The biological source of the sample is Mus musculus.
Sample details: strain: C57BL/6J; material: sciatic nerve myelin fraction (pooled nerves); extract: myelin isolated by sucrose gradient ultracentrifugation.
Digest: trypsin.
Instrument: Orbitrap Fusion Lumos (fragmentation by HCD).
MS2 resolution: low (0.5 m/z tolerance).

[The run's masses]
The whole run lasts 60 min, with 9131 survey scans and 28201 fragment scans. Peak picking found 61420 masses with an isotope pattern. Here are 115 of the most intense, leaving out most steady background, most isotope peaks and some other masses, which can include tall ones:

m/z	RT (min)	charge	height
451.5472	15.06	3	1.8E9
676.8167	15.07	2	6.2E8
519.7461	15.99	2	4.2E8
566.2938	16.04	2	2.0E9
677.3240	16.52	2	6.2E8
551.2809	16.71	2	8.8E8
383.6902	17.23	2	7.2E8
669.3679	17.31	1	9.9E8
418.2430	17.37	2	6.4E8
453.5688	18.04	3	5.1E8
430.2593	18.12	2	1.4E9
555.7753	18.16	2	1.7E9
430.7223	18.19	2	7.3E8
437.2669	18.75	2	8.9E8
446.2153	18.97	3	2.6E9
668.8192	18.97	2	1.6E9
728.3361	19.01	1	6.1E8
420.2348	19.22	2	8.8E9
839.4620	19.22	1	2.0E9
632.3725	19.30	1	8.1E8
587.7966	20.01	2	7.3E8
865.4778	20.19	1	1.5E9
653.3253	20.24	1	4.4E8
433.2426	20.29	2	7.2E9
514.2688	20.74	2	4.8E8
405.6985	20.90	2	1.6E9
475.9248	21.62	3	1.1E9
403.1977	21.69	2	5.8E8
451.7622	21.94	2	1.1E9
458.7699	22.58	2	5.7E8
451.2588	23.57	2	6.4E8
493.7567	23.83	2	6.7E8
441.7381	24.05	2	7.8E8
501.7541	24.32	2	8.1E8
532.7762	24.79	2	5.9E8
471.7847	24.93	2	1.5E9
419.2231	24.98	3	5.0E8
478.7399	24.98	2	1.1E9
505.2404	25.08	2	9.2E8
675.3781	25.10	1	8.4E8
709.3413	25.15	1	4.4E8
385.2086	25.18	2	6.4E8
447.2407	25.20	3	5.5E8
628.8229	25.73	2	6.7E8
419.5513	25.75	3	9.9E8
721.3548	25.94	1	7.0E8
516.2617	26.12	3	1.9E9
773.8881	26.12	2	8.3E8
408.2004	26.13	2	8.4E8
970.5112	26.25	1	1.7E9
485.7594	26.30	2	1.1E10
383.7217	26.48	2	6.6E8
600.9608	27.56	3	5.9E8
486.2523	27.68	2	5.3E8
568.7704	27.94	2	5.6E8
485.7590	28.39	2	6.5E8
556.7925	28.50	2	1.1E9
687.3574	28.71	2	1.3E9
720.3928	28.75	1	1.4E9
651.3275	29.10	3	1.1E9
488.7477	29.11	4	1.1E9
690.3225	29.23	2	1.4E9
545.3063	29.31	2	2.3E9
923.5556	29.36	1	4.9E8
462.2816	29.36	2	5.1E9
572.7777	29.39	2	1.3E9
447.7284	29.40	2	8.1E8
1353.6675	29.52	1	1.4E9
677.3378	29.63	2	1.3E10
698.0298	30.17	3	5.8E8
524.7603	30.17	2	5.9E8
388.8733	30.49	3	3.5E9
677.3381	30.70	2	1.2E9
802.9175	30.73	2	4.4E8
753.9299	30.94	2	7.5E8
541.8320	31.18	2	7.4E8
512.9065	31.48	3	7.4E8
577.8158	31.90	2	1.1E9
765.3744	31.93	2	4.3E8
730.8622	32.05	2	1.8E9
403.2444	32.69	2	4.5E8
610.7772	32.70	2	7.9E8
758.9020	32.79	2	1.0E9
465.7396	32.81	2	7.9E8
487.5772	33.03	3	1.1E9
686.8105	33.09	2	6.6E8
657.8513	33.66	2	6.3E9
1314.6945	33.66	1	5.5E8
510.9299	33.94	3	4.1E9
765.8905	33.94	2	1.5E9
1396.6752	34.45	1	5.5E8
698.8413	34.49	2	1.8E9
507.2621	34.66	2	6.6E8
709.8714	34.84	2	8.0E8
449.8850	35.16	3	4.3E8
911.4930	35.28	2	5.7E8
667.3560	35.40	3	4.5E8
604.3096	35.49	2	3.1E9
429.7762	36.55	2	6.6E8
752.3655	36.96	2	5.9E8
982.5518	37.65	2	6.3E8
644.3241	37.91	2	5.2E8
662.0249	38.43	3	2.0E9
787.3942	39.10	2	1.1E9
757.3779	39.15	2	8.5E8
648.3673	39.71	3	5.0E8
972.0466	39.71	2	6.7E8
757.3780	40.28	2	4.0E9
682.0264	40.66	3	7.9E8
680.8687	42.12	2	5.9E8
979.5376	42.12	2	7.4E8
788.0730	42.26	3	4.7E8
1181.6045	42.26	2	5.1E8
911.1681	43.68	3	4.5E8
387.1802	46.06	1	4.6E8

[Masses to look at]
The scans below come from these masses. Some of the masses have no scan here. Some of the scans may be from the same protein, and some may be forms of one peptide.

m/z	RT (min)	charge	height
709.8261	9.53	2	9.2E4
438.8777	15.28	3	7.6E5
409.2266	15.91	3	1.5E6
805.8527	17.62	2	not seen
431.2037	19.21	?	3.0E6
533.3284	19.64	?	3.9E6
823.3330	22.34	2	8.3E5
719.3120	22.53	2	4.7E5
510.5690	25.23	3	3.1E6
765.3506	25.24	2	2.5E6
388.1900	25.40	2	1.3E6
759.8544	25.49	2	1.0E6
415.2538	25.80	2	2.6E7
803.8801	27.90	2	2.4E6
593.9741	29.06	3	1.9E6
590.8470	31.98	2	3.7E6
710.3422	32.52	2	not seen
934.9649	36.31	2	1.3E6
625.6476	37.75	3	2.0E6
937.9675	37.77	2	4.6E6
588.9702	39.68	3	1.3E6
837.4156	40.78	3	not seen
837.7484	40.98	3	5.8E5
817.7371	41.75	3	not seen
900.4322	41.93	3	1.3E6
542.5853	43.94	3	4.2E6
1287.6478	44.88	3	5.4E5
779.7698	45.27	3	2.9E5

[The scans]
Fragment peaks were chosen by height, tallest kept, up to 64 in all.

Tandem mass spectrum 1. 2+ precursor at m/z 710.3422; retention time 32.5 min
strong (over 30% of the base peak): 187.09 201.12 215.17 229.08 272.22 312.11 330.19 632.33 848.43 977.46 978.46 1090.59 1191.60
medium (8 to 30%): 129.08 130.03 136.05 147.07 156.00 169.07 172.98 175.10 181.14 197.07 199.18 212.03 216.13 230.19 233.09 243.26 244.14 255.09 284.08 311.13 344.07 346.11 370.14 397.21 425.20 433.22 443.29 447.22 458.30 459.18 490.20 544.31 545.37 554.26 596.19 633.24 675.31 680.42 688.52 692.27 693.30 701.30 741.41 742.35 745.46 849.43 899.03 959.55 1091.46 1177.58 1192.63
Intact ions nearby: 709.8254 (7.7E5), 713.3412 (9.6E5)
First choice: DITLECISSGEPR [firm, 99%]
Peak annotations:
175.10	y1+
201.12	a2+
229.08	b2+
272.22	y2+
312.11	b3-H2O+
330.19	b3+
425.20	b4-H2O+ or y8++
443.29	b4+
458.30	y4+
544.31	a5+
545.37	y5+
554.26	b5-H2O+
632.33	y6+
633.24	y6+ M+1
675.31	b6+
701.30	precursor-H2O++
745.46	y7+
848.43	y8+
849.43	y8+ M+1
977.46	y9+
978.46	y9+ M+1
1090.59	y10+
1091.46	y10+ M+1
1191.60	y11+
1192.63	y11+ M+1

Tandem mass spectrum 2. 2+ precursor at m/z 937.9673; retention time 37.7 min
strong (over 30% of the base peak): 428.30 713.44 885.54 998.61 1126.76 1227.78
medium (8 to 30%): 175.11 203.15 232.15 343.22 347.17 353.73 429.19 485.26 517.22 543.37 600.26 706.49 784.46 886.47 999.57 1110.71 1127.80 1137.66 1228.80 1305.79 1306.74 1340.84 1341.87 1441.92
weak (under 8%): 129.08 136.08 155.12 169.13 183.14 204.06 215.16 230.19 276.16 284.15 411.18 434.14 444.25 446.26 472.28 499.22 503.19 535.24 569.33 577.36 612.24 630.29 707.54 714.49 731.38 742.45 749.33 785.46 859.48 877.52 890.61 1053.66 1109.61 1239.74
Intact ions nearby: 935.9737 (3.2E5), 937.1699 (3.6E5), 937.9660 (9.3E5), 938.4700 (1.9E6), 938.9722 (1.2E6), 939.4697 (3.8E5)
First choice: ACGDSTLTQITAGLDPVGR [firm, 99%]
Peak annotations:
175.11	b2+ or y1+
215.16	y2-NH3+
232.15	b3+ or y2+
347.17	b4+
428.30	y4+
429.19	y4+ M+1
434.14	b5+
517.22	b6-H2O+
535.24	b6+
543.37	y5+
630.29	b7-H2O+
713.44	y7+
714.49	y7+ M+1
731.38	b8-H2O+
749.33	b8+
784.46	y8+
785.46	y8+ M+1
859.48	b9-H2O+
877.52	b9+
885.54	y9+
886.47	y9+ M+1
998.61	y10+
999.57	y10+ M+1
1109.61	y11-NH3+
1126.76	y11+
1127.80	y11+ M+1
1227.78	y12+
1228.80	y12+ M+1
1340.84	y13+
1341.87	y13+ M+1
1441.92	y14+

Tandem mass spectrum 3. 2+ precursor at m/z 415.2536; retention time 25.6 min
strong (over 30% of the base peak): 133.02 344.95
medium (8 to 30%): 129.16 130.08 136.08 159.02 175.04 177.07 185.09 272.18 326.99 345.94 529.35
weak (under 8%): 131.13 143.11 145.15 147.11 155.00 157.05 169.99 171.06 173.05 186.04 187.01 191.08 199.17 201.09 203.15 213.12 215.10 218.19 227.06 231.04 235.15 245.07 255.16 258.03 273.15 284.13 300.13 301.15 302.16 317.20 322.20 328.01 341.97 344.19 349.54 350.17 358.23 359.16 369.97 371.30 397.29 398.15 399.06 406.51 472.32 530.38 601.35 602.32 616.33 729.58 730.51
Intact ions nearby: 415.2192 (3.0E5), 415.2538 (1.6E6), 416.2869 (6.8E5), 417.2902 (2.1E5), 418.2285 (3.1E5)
First choice: MLLLSPR [tentative, 55%]
Peak annotations:
175.04	y1+
227.06	b2-H2O+
245.07	b2+
255.16	y2-NH3+
272.18	y2+
358.23	b3+
359.16	y3+
472.32	y4+

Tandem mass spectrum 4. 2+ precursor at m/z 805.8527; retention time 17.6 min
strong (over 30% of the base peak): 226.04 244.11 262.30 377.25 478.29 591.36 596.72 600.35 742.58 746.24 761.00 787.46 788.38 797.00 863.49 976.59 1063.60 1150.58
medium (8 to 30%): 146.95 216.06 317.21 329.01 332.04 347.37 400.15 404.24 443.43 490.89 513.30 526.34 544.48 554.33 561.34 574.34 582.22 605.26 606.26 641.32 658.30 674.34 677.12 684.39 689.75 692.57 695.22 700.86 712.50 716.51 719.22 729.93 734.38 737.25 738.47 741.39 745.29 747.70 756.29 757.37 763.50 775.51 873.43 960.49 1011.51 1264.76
First choice: ENCNSSIEENSGTVK [firm, 99%]
Peak annotations:
216.06	a2+
226.04	b2-H2O+
244.11	b2+
347.37	y3+
404.24	y4+
605.26	y6+
684.39	y13++
734.38	y7+
741.39	y14++
797.00	precursor-H2O++
863.49	y8+
976.59	y9+
1063.60	y10+
1150.58	y11+
1264.76	y12+

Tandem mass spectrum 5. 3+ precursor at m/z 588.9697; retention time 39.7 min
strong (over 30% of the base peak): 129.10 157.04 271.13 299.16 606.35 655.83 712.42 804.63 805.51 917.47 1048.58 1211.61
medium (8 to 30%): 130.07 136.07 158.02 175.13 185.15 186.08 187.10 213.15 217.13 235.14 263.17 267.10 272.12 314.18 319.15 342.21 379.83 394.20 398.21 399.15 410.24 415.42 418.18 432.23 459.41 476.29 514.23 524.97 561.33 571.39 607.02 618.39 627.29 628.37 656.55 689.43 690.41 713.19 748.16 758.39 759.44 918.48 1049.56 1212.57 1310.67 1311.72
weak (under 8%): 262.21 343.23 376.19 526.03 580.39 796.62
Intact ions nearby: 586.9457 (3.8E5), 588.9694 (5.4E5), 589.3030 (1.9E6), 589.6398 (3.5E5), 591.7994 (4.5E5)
First choice: GVNAIVYMIDAADREK [firm, 99%]
Peak annotations:
129.10	a2+ or y1-H2O+
136.07	immonium Y
157.04	b2+
271.13	b3+
314.18	a4+
342.21	b4+
432.23	y3+
459.41	y8++
524.97	y9++
606.35	y10++
618.39	y5+
655.83	y11++
689.43	y6+
690.41	y6+ M+1
712.42	y12++
748.16	y13++
804.63	y14++ or y7+
917.47	y8+
918.48	y8+ M+1
1048.58	y9+
1049.56	y9+ M+1
1211.61	y10+
1212.57	y10+ M+1
1310.67	y11+
1311.72	y11+ M+1

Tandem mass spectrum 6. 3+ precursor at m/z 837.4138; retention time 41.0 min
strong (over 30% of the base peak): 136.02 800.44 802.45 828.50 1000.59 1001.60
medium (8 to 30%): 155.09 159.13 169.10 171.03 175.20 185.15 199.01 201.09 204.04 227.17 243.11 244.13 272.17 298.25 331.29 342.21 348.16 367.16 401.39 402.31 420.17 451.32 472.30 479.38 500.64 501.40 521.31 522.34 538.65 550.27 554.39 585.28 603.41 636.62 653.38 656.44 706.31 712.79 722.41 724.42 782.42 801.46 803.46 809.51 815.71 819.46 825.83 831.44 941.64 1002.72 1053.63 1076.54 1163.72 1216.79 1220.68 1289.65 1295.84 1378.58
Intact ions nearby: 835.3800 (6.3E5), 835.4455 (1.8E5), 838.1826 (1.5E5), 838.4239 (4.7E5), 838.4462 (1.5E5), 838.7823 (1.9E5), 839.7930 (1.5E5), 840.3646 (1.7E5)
First choice: VPAGSAAVFPCMASGYPTPAITWSK with an M+1 precursor [good, 90%]
Peak annotations:
136.02	immonium Y
159.13	immonium W
169.10	a2+
420.17	y3+
521.31	y4+
554.39	b7+
653.38	b8+
782.42	b9-H2O+
800.44	b9+
801.46	b9+ M+1
802.45	y7+
803.46	y7+ M+1
831.44	precursor-H2O+++
1000.59	y9+
1001.60	y9+ M+1
1163.72	y10+
1220.68	y11+
1289.65	b14+

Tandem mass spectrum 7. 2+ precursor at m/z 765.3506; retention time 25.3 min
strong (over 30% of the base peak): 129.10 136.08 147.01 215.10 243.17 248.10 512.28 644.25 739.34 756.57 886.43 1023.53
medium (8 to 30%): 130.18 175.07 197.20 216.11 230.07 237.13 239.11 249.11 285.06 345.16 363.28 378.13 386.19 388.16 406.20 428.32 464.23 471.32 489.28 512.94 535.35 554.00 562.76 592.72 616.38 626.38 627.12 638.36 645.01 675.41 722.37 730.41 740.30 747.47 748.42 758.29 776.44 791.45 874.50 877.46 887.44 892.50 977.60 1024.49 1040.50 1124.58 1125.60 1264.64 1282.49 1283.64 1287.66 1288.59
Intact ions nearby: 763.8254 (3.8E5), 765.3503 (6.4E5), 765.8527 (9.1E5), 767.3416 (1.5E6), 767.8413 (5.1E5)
First choice: EIYTHFTCATDTK [firm, 99%]
Peak annotations:
129.10	y1-H2O+
136.08	immonium Y
147.01	y1+
215.10	a2+
230.07	y2-H2O+
243.17	b2+
248.10	y2+
345.16	y3-H2O+
363.28	y3+
378.13	a3+
388.16	b3-H2O+
406.20	b3+
464.23	y4+
489.28	b4-H2O+
512.28	y9++
535.35	y5+
562.76	y10++
616.38	a5+
626.38	b5-H2O+
638.36	y6+
644.25	b5+
722.37	y7-NH3+
739.34	y7+
740.30	y7+ M+1
756.57	precursor-H2O++
791.45	b6+
874.50	b7-H2O+
886.43	y8+
887.44	y8+ M+1
892.50	b7+
1023.53	y9+
1024.49	y9+ M+1
1124.58	y10+
1125.60	y10+ M+1
1264.64	b11-H2O+
1282.49	b11+
1283.64	b11+ M+1
1287.66	y11+
1288.59	y11+ M+1

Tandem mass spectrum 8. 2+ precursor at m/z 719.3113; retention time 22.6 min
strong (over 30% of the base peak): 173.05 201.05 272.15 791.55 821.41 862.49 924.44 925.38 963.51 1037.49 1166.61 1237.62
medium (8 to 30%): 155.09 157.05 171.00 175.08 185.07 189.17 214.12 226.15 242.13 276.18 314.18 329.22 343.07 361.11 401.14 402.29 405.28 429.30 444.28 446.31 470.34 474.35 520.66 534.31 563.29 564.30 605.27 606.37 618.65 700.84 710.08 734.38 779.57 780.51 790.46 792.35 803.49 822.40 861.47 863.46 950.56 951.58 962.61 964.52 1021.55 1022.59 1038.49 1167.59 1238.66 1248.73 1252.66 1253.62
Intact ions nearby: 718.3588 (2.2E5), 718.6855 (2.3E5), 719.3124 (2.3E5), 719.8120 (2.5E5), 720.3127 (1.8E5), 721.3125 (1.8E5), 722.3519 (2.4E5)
First choice: AEAELCSEAEETR [firm, 99%]
Peak annotations:
157.05	y1-H2O+
173.05	a2+
175.08	y1+
201.05	b2+
272.15	b3+
276.18	y2+
401.14	b4+
405.28	y3+
534.31	y4+
605.27	y5+
734.38	y6+
821.41	y7+
822.40	y7+ M+1
924.44	y8+
925.38	y8+ M+1
1037.49	y9+
1038.49	y9+ M+1
1166.61	y10+
1167.59	y10+ M+1
1237.62	y11+
1238.66	y11+ M+1

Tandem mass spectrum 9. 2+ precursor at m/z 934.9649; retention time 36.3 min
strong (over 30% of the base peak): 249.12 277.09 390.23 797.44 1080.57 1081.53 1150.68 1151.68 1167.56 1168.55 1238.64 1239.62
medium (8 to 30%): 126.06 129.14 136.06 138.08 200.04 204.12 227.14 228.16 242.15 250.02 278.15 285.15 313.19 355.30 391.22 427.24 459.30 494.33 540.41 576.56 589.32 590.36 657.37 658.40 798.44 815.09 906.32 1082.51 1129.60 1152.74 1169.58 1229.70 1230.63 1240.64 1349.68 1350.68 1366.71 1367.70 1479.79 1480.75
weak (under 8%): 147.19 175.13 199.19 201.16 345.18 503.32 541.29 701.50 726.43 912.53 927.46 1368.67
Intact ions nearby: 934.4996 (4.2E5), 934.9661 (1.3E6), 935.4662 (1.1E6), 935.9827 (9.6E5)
First choice: LYILQASPADAGEYVCR [firm, 99%]
Peak annotations:
136.06	immonium Y
175.13	y1+
249.12	a2+
277.09	b2+
278.15	y2+
390.23	b3+
391.22	b3+ M+1
503.32	b4+
540.41	y4+
726.43	y6+
797.44	y7+
798.44	y7+ M+1
912.53	y8+
1080.57	y10+
1081.53	y10+ M+1
1167.56	y11+
1168.55	y11+ M+1
1238.64	y12+
1239.62	y12+ M+1
1349.68	y13-NH3+
1350.68	y13-NH3+ M+1
1366.71	y13+
1479.79	y14+
1480.75	y14+ M+1

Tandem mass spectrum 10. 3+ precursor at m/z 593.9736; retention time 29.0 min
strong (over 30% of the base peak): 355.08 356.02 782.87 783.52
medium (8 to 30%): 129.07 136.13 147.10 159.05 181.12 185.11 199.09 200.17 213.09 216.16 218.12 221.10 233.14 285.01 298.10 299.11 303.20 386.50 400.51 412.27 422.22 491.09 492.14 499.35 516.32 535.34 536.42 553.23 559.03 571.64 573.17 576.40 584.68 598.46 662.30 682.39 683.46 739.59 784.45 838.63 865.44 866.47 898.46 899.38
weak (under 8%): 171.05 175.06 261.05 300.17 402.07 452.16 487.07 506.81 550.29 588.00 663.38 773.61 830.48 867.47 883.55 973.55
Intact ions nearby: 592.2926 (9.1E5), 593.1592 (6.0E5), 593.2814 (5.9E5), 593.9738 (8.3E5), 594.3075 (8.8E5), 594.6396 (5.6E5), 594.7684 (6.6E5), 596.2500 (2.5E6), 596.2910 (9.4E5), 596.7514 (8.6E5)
First choice: SQSVRPGADVTFICTAK [firm, 99%]
Peak annotations:
147.10	y1+
199.09	b2-NH3+
216.16	b2+
218.12	y2+
303.20	b3+
422.22	y4+
499.35	y9++ or b10++
535.34	y5+
588.00	precursor-H2O+++
682.39	y6+
739.59	y14++
782.87	y15++
783.52	y7+ or b8+
865.44	y8-NH3+
898.46	b9+
899.38	b9+ M+1

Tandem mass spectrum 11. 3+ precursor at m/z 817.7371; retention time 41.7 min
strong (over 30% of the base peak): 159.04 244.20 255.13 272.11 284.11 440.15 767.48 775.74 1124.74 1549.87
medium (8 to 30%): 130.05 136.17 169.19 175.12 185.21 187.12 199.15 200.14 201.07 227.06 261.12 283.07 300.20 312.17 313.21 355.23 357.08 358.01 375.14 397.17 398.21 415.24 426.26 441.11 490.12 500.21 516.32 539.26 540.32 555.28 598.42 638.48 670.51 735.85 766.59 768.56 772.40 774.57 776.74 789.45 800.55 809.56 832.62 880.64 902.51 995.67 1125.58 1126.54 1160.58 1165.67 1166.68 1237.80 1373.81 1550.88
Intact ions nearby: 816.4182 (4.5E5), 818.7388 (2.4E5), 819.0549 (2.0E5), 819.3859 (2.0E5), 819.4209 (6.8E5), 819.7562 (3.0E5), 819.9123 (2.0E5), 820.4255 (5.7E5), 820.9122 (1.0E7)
First choice: WLDQMDIPNTLEDLEVVQHR [firm, 99%]
Peak annotations:
159.04	immonium W
175.12	y1+
272.11	a2+
300.20	b2+
312.17	y2+
397.17	b3-H2O+
415.24	b3+
440.15	y3+
539.26	y4+
555.28	y14+++
638.48	y5+
766.59	y13-H2O++
767.48	y6+
768.56	y6+ M+1
772.40	b6-NH3+
775.74	y13++
789.45	b6+
880.64	y7+
902.51	b7+
995.67	y8+
1124.74	y9+
1125.58	y9+ M+1
1237.80	y10+
1549.87	y13+
1550.88	y13+ M+1

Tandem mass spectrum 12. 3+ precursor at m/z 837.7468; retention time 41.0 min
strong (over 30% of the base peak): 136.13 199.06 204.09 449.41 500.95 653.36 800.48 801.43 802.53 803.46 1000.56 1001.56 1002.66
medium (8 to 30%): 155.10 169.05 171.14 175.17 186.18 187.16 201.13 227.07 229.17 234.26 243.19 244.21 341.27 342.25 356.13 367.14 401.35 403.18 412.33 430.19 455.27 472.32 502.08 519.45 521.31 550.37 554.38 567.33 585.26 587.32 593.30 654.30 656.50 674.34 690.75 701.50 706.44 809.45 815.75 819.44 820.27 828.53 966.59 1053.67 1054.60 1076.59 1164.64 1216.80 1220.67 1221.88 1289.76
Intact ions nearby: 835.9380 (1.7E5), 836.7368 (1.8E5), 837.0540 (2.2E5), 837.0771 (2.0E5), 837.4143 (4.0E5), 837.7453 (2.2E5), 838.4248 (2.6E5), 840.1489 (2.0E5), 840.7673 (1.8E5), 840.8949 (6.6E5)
First choice: VPAGSAAVFPCMASGYPTPAITWSK with an M+2 precursor [good, 90%]
Peak annotations:
136.13	immonium Y
234.26	y2+
412.33	b5+
449.41	b10++
455.27	a6+
500.95	y9++ or b11++
521.31	y4+
554.38	b7+
653.36	b8+
800.48	b9+
801.43	b9+ M+1
802.53	y7+
803.46	y7+ M+1
1000.56	y9+ or b11+
1220.67	y11+
1289.76	b14+ or y12-H2O+

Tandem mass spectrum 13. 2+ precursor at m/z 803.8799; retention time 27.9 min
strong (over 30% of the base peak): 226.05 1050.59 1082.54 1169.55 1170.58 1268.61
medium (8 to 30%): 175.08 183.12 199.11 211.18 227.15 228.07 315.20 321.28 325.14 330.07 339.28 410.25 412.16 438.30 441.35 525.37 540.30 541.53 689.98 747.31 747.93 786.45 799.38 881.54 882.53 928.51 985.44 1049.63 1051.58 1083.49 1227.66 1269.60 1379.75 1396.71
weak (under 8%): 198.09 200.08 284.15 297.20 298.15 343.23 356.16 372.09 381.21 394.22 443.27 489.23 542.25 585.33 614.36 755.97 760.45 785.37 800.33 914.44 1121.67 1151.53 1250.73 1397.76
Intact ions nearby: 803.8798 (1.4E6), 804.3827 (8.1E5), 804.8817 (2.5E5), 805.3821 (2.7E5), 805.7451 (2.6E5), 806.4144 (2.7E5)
First choice: LPQVSPADSGDYVCR [firm, 99%]
Peak annotations:
175.08	y1+
183.12	a2+
211.18	b2+
321.28	b3-H2O+
339.28	b3+
410.25	a4+
438.30	b4+
525.37	b5+
540.30	y4+
585.33	y11++
689.98	y13-H2O++
747.31	y14++
799.38	y7+
800.33	y7+ M+1
914.44	y8+
985.44	y9+
1049.63	b11-H2O+
1050.59	b11-NH3+
1051.58	b11-NH3+ M+1
1082.54	y10+
1083.49	y10+ M+1
1151.53	y11-H2O+
1169.55	y11+
1170.58	y11+ M+1
1250.73	y12-H2O+
1268.61	y12+
1269.60	y12+ M+1
1396.71	y13+
1397.76	y13+ M+1

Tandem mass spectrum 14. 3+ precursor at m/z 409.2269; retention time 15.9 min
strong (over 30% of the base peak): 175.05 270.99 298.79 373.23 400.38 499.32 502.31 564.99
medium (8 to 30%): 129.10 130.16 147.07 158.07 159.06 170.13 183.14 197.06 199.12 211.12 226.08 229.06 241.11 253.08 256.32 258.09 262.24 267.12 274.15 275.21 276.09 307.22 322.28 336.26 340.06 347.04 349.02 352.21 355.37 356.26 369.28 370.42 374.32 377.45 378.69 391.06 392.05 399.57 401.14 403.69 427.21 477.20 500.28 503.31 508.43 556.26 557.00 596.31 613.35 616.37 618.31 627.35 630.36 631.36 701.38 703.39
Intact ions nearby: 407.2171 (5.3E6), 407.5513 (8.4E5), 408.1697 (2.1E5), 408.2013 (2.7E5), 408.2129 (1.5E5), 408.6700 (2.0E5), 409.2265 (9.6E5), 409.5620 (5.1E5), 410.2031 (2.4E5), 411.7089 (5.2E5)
First choice: PLRNDQEVVR [firm, 99%]
Peak annotations:
175.05	y1+
183.14	a2+
211.12	b2+
274.15	y2+
298.79	b5++
373.23	y3+
427.21	b7++
502.31	y4+
503.31	y4+ M+1
508.43	y8++
564.99	y9++
596.31	b5+
630.36	y5+

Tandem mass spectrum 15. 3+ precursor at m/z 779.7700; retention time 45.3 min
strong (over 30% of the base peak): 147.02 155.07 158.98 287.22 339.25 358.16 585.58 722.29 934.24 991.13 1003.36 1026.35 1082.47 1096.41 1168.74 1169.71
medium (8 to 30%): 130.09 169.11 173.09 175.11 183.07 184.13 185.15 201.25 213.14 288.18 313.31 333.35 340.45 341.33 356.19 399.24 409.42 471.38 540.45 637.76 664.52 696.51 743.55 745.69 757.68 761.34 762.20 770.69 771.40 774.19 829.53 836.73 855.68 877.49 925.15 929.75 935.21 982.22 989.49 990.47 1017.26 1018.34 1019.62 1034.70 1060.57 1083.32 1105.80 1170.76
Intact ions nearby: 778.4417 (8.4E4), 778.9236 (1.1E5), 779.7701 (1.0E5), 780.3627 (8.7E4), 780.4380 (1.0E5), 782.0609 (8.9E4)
First choice: (ac)-MLALISRLLDWFRSLFWK [firm, 99%]
Peak annotations:
130.09	y1-NH3+
147.02	y1+
158.98	immonium W
287.22	b2+
333.35	y2+
358.16	b3+
722.29	y17+++
829.53	b13++
877.49	y13++
929.75	b15++
934.24	y14++
990.47	y15++
1003.36	b16++
1017.26	y16-H2O++
1026.35	y16++
1082.47	y17++
1096.41	b17++
1168.74	b10+
1169.71	y8+
1170.76	y8+ M+1

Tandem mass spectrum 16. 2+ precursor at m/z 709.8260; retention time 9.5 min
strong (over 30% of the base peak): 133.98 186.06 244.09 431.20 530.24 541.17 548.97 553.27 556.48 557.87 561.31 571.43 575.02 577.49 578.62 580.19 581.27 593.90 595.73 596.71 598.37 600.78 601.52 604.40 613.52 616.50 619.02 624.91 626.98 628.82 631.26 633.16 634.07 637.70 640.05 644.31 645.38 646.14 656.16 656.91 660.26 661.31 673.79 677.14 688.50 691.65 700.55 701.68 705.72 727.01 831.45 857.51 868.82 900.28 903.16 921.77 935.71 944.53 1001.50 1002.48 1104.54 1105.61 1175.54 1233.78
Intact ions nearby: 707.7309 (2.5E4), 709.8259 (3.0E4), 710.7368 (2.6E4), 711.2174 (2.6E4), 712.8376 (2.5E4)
First choice: GQECGSQQAVQQR [firm, 99%]
Peak annotations:
186.06	b2+
431.20	y3+
530.24	y4+
857.51	y7+
944.53	y8+
1001.50	y9+
1002.48	y9+ M+1
1104.54	y10+
1105.61	y10+ M+1

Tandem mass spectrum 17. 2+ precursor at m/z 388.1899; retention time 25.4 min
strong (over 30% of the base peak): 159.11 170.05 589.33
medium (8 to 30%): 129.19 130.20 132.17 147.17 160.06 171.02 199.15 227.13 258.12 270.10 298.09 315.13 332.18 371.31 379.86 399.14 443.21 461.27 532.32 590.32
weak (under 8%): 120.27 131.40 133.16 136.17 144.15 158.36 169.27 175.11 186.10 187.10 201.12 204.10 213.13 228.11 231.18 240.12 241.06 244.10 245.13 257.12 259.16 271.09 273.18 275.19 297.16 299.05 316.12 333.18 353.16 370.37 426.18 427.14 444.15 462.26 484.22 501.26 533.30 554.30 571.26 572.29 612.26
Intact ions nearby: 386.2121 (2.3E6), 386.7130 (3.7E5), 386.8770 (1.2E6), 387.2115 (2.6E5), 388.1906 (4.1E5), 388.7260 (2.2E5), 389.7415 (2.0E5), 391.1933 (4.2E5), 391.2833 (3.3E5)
First choice: EQWAGGK [good, 90%]
Peak annotations:
129.19	y1-H2O+
147.17	y1+
159.11	immonium W
186.10	y2-H2O+
204.10	y2+
240.12	b2-H2O+
244.10	y3-NH3+
258.12	b2+
332.18	y4+
426.18	b3-H2O+
427.14	b3-NH3+
501.26	y5-NH3+
554.30	b5-H2O+
572.29	b5+
612.26	b6-NH3+

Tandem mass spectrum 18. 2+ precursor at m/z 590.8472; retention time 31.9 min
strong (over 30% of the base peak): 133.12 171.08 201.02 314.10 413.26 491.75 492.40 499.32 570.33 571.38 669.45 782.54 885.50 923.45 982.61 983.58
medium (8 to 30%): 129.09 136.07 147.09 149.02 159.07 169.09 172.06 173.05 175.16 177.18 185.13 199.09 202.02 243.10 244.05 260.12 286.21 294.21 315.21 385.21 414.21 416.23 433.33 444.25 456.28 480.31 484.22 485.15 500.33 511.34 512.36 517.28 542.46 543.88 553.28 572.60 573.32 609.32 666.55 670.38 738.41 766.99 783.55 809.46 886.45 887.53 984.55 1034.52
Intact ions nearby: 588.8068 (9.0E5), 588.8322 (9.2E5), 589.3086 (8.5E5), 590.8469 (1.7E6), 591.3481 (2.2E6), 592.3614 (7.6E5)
First choice: VVPCLVAPVAGR [firm, 99%]
Peak annotations:
171.08	a2+
175.16	y1+
199.09	b2+
385.21	y4-NH3+
484.22	a5+
491.75	y10++
499.32	y5+
500.33	y5+ M+1
512.36	b5+
570.33	y6+
571.38	y6+ M+1
669.45	y7+
670.38	y7+ M+1
782.54	y8+
885.50	y9+
886.45	y9+ M+1
982.61	y10+

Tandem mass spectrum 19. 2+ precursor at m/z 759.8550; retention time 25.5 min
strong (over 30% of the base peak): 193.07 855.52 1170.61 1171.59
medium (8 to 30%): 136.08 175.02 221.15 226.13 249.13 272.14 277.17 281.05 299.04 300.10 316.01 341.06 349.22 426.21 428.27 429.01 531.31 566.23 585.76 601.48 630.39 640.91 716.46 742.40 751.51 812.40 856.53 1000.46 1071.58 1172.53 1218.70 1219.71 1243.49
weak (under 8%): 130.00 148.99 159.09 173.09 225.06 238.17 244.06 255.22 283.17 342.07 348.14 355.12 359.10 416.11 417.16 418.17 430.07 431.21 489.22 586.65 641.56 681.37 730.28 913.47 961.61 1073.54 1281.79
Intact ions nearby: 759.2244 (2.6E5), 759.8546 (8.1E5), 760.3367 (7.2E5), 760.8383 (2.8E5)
First choice: GYQPCDPQVIQDR [firm, 99%]
Peak annotations:
136.08	immonium Y
175.02	y1+
193.07	a2+
221.15	b2+
272.14	y2-H2O+
349.22	b3+
428.27	b4-H2O+
531.31	y4+
585.76	y10++
630.39	y5+
640.91	y11-H2O++
855.52	y7+
856.53	y7+ M+1
1170.61	y10+
1171.59	y10+ M+1

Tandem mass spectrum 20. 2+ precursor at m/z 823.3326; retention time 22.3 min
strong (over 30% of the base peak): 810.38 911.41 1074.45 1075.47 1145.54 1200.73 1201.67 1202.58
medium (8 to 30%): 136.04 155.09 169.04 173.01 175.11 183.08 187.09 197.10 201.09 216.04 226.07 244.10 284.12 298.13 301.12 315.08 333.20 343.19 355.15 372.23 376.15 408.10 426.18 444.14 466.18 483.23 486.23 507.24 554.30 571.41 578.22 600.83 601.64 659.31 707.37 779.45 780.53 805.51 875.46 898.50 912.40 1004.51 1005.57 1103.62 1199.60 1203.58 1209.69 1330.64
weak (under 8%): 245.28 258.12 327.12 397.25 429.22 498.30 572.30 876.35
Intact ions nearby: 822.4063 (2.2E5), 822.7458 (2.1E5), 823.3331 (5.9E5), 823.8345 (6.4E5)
First choice: EADQGAYTCEAMNSR [firm, 99%]
Peak annotations:
136.04	immonium Y
175.11	y1+
183.08	b2-H2O+
201.09	b2+
298.13	b3-H2O+
376.15	y3+
426.18	b4-H2O+
444.14	b4+
483.23	b5-H2O+
507.24	y4+
554.30	b6-H2O+
572.30	b6+
578.22	y5+
707.37	y6+
810.38	y7+
911.41	y8+
912.40	y8+ M+1
1074.45	y9+
1075.47	y9+ M+1
1145.54	y10+
1202.58	y11+
1203.58	y11+ M+1
1330.64	y12+

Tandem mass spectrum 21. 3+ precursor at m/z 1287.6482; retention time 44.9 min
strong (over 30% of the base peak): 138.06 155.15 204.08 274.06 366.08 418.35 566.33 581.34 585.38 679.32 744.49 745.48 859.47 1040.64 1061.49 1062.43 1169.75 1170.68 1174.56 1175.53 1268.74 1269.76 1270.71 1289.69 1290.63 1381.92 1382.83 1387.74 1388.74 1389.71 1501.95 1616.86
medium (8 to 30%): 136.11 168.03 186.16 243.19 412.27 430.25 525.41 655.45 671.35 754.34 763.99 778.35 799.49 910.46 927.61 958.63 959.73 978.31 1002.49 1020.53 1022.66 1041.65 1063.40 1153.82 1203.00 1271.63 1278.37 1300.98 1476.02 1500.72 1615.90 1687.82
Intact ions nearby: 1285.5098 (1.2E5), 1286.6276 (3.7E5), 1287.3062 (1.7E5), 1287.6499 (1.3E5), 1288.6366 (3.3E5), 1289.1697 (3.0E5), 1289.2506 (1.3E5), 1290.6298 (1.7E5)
First choice: ITQSLQQQLEVISGYEELLADIVN(deam)LCVDYYENR with an M+1 precursor [tentative, 45%]; alternatively ITQSLQQQLEVISGYEELLADIVNLCVDYYENR with an M+2 precursor [tentative, 45%]
The extra dalton could be deamidation or an isotope peak.
Peak annotations (best match):
136.11	immonium Y
412.27	b4-H2O+
418.35	y3+
430.25	b4+ or y6++
525.41	b5-H2O+
581.34	y4+
671.35	b6+
744.49	y5+
799.49	b7+
859.47	y6+
927.61	b8+
958.63	y7+
1040.64	b9+
1061.49	y8+
1062.43	y8+ M+1
1169.75	b10+
1170.68	b10+ M+1
1174.56	y9+
1268.74	b11+
1289.69	y10+
1290.63	y10+ M+1
1381.92	b12+
1382.83	b12+ M+1
1388.74	y11+
1389.71	y11+ M+1
1616.86	y13+
1687.82	y14+

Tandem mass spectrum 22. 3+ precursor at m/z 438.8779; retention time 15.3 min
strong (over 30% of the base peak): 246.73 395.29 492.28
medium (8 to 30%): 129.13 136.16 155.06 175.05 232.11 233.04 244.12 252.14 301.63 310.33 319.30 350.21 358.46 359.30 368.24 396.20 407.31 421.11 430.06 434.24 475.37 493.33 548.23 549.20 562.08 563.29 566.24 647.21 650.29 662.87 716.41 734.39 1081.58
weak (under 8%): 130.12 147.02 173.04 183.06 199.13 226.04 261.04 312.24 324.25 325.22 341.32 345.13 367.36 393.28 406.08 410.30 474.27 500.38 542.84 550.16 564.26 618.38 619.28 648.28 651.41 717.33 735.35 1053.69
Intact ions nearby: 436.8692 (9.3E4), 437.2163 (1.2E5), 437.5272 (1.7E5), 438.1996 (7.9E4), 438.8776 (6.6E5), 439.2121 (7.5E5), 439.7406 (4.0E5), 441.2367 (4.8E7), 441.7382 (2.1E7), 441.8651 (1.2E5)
First choice: EANHNVSAPYGR [firm, 99%]
Peak annotations:
136.16	immonium Y
173.04	a2+
175.05	y1+
183.06	b2-H2O+
232.11	y2+
246.73	y4++
324.25	b6-H2O++
395.29	y3+
396.20	y3+ M+1
434.24	b4-H2O+
474.27	y4-H2O+
492.28	y4+
493.33	y4+ M+1
548.23	b5-H2O+
563.29	y5+
564.26	y5+ M+1
566.24	b5+
650.29	y6+
651.41	y6+ M+1

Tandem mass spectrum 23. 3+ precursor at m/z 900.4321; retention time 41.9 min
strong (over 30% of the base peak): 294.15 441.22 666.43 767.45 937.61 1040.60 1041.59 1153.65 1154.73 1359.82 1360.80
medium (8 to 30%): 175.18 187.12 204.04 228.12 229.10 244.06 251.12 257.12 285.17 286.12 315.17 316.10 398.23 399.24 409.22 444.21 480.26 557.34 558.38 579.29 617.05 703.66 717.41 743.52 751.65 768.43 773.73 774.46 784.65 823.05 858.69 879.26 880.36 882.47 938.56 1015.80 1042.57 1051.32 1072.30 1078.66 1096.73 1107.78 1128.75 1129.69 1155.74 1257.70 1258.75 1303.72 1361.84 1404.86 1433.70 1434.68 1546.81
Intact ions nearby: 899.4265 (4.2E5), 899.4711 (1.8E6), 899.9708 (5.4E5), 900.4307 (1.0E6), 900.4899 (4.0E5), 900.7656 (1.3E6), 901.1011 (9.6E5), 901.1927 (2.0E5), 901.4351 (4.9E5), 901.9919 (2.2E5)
First choice: ADQELLM(ox)YSHDNIICGITSVAFSR [firm, 99%]
Peak annotations:
175.18	y1+
187.12	b2+
315.17	b3+
409.22	y3+
441.22	y8++
444.21	b4+
480.26	y4+
557.34	b5+
579.29	y5+
666.43	y6+
717.41	b12++
767.45	y7+
768.43	y7+ M+1
937.61	y9+
938.56	y9+ M+1
1015.80	y18++
1040.60	y10+
1041.59	y10+ M+1
1072.30	y19++
1128.75	y20++
1153.65	y11+
1154.73	y11+ M+1
1433.70	b12+
1434.68	b12+ M+1
1546.81	b13+

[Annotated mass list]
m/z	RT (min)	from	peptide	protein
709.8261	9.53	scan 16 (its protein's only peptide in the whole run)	GQECGSQQAVQQR	Pald1 (rests on one peptide)
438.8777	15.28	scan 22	EANHNVSAPYGR	Cyfip1 (or a close relative)
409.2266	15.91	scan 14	PLRNDQEVVR	Nes
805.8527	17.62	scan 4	ENCNSSIEENSGTVK	Nes
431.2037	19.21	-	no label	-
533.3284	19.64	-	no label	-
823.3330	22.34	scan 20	EADQGAYTCEAMNSR	Hspg2
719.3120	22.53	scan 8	AEAELCSEAEETR	Myh14
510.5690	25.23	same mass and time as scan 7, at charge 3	EIYTHFTCATDTK	Gnai2 (or a close relative)
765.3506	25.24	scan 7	EIYTHFTCATDTK	Gnai2 (or a close relative)
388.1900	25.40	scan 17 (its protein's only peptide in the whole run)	EQWAGGK	Sra1 (rests on one peptide)
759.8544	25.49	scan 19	GYQPCDPQVIQDR	Sptb
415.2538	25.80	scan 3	MLLLSPR (uncertain)	-
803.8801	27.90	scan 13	LPQVSPADSGDYVCR	a variant or close relative of Hspg2
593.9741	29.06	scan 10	SQSVRPGADVTFICTAK	Hspg2
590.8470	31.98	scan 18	VVPCLVAPVAGR	Flnb
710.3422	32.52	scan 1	DITLECISSGEPR	Hspg2
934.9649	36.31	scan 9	LYILQASPADAGEYVCR	a variant or close relative of Hspg2
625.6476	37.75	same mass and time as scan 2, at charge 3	ACGDSTLTQITAGLDPVGR	Gnb2
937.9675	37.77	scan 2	ACGDSTLTQITAGLDPVGR	Gnb2
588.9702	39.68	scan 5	GVNAIVYMIDAADREK	Arl8b
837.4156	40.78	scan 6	VPAGSAAVFPCMASGYPTPAITWSK with an M+1 precursor	Hspg2
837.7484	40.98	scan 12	VPAGSAAVFPCMASGYPTPAITWSK with an M+2 precursor	Hspg2
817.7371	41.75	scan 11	WLDQMDIPNTLEDLEVVQHR	Sptb
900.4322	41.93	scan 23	ADQELLM(ox)YSHDNIICGITSVAFSR	Gnb2
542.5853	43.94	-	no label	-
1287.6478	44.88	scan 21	ITQSLQQQLEVISGYEELLADIVN(deam)LCVDYYENR with an M+1 precursor (uncertain)	Cyfip1
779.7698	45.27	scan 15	(ac)-MLALISRLLDWFRSLFWK	Arl8b

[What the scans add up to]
- Scans 1, 6, 9, 10, 12, 13 and 20: 6 peptides of Basement membrane-specific heparan sulfate proteoglycan core protein (Hspg2, Q05793) or of its close relatives.
- Scans 2 and 23: 2 peptides of Guanine nucleotide-binding protein G(I)/G(S)/G(T) subunit beta-2 (Gnb2, P62880). These scans cover residues 24-42 and 257-280 of its 340 residues.
- Scans 4 and 14: 2 peptides of Nestin (Nes, Q6P5H2). These scans cover residues 560-574 and 1074-1083 of its 1864 residues.
- Scans 5 and 15: 2 peptides of ADP-ribosylation factor-like protein 8B (Arl8b, Q9CQW2). These scans cover residues 1-18 and 88-103 of its 186 residues.
- Scans 11 and 19: 2 peptides of Spectrin beta chain, erythrocytic (Sptb, P15508). These scans cover residues 591-603 and 862-881 of its 2128 residues.
- Scans 21 and 22: 2 peptides of Cytoplasmic FMR1-interacting protein 1 (Cyfip1, Q7TMB8). These scans cover residues 220-252 and 827-838 of its 1253 residues. 1 of the peptides could also come from a close relative.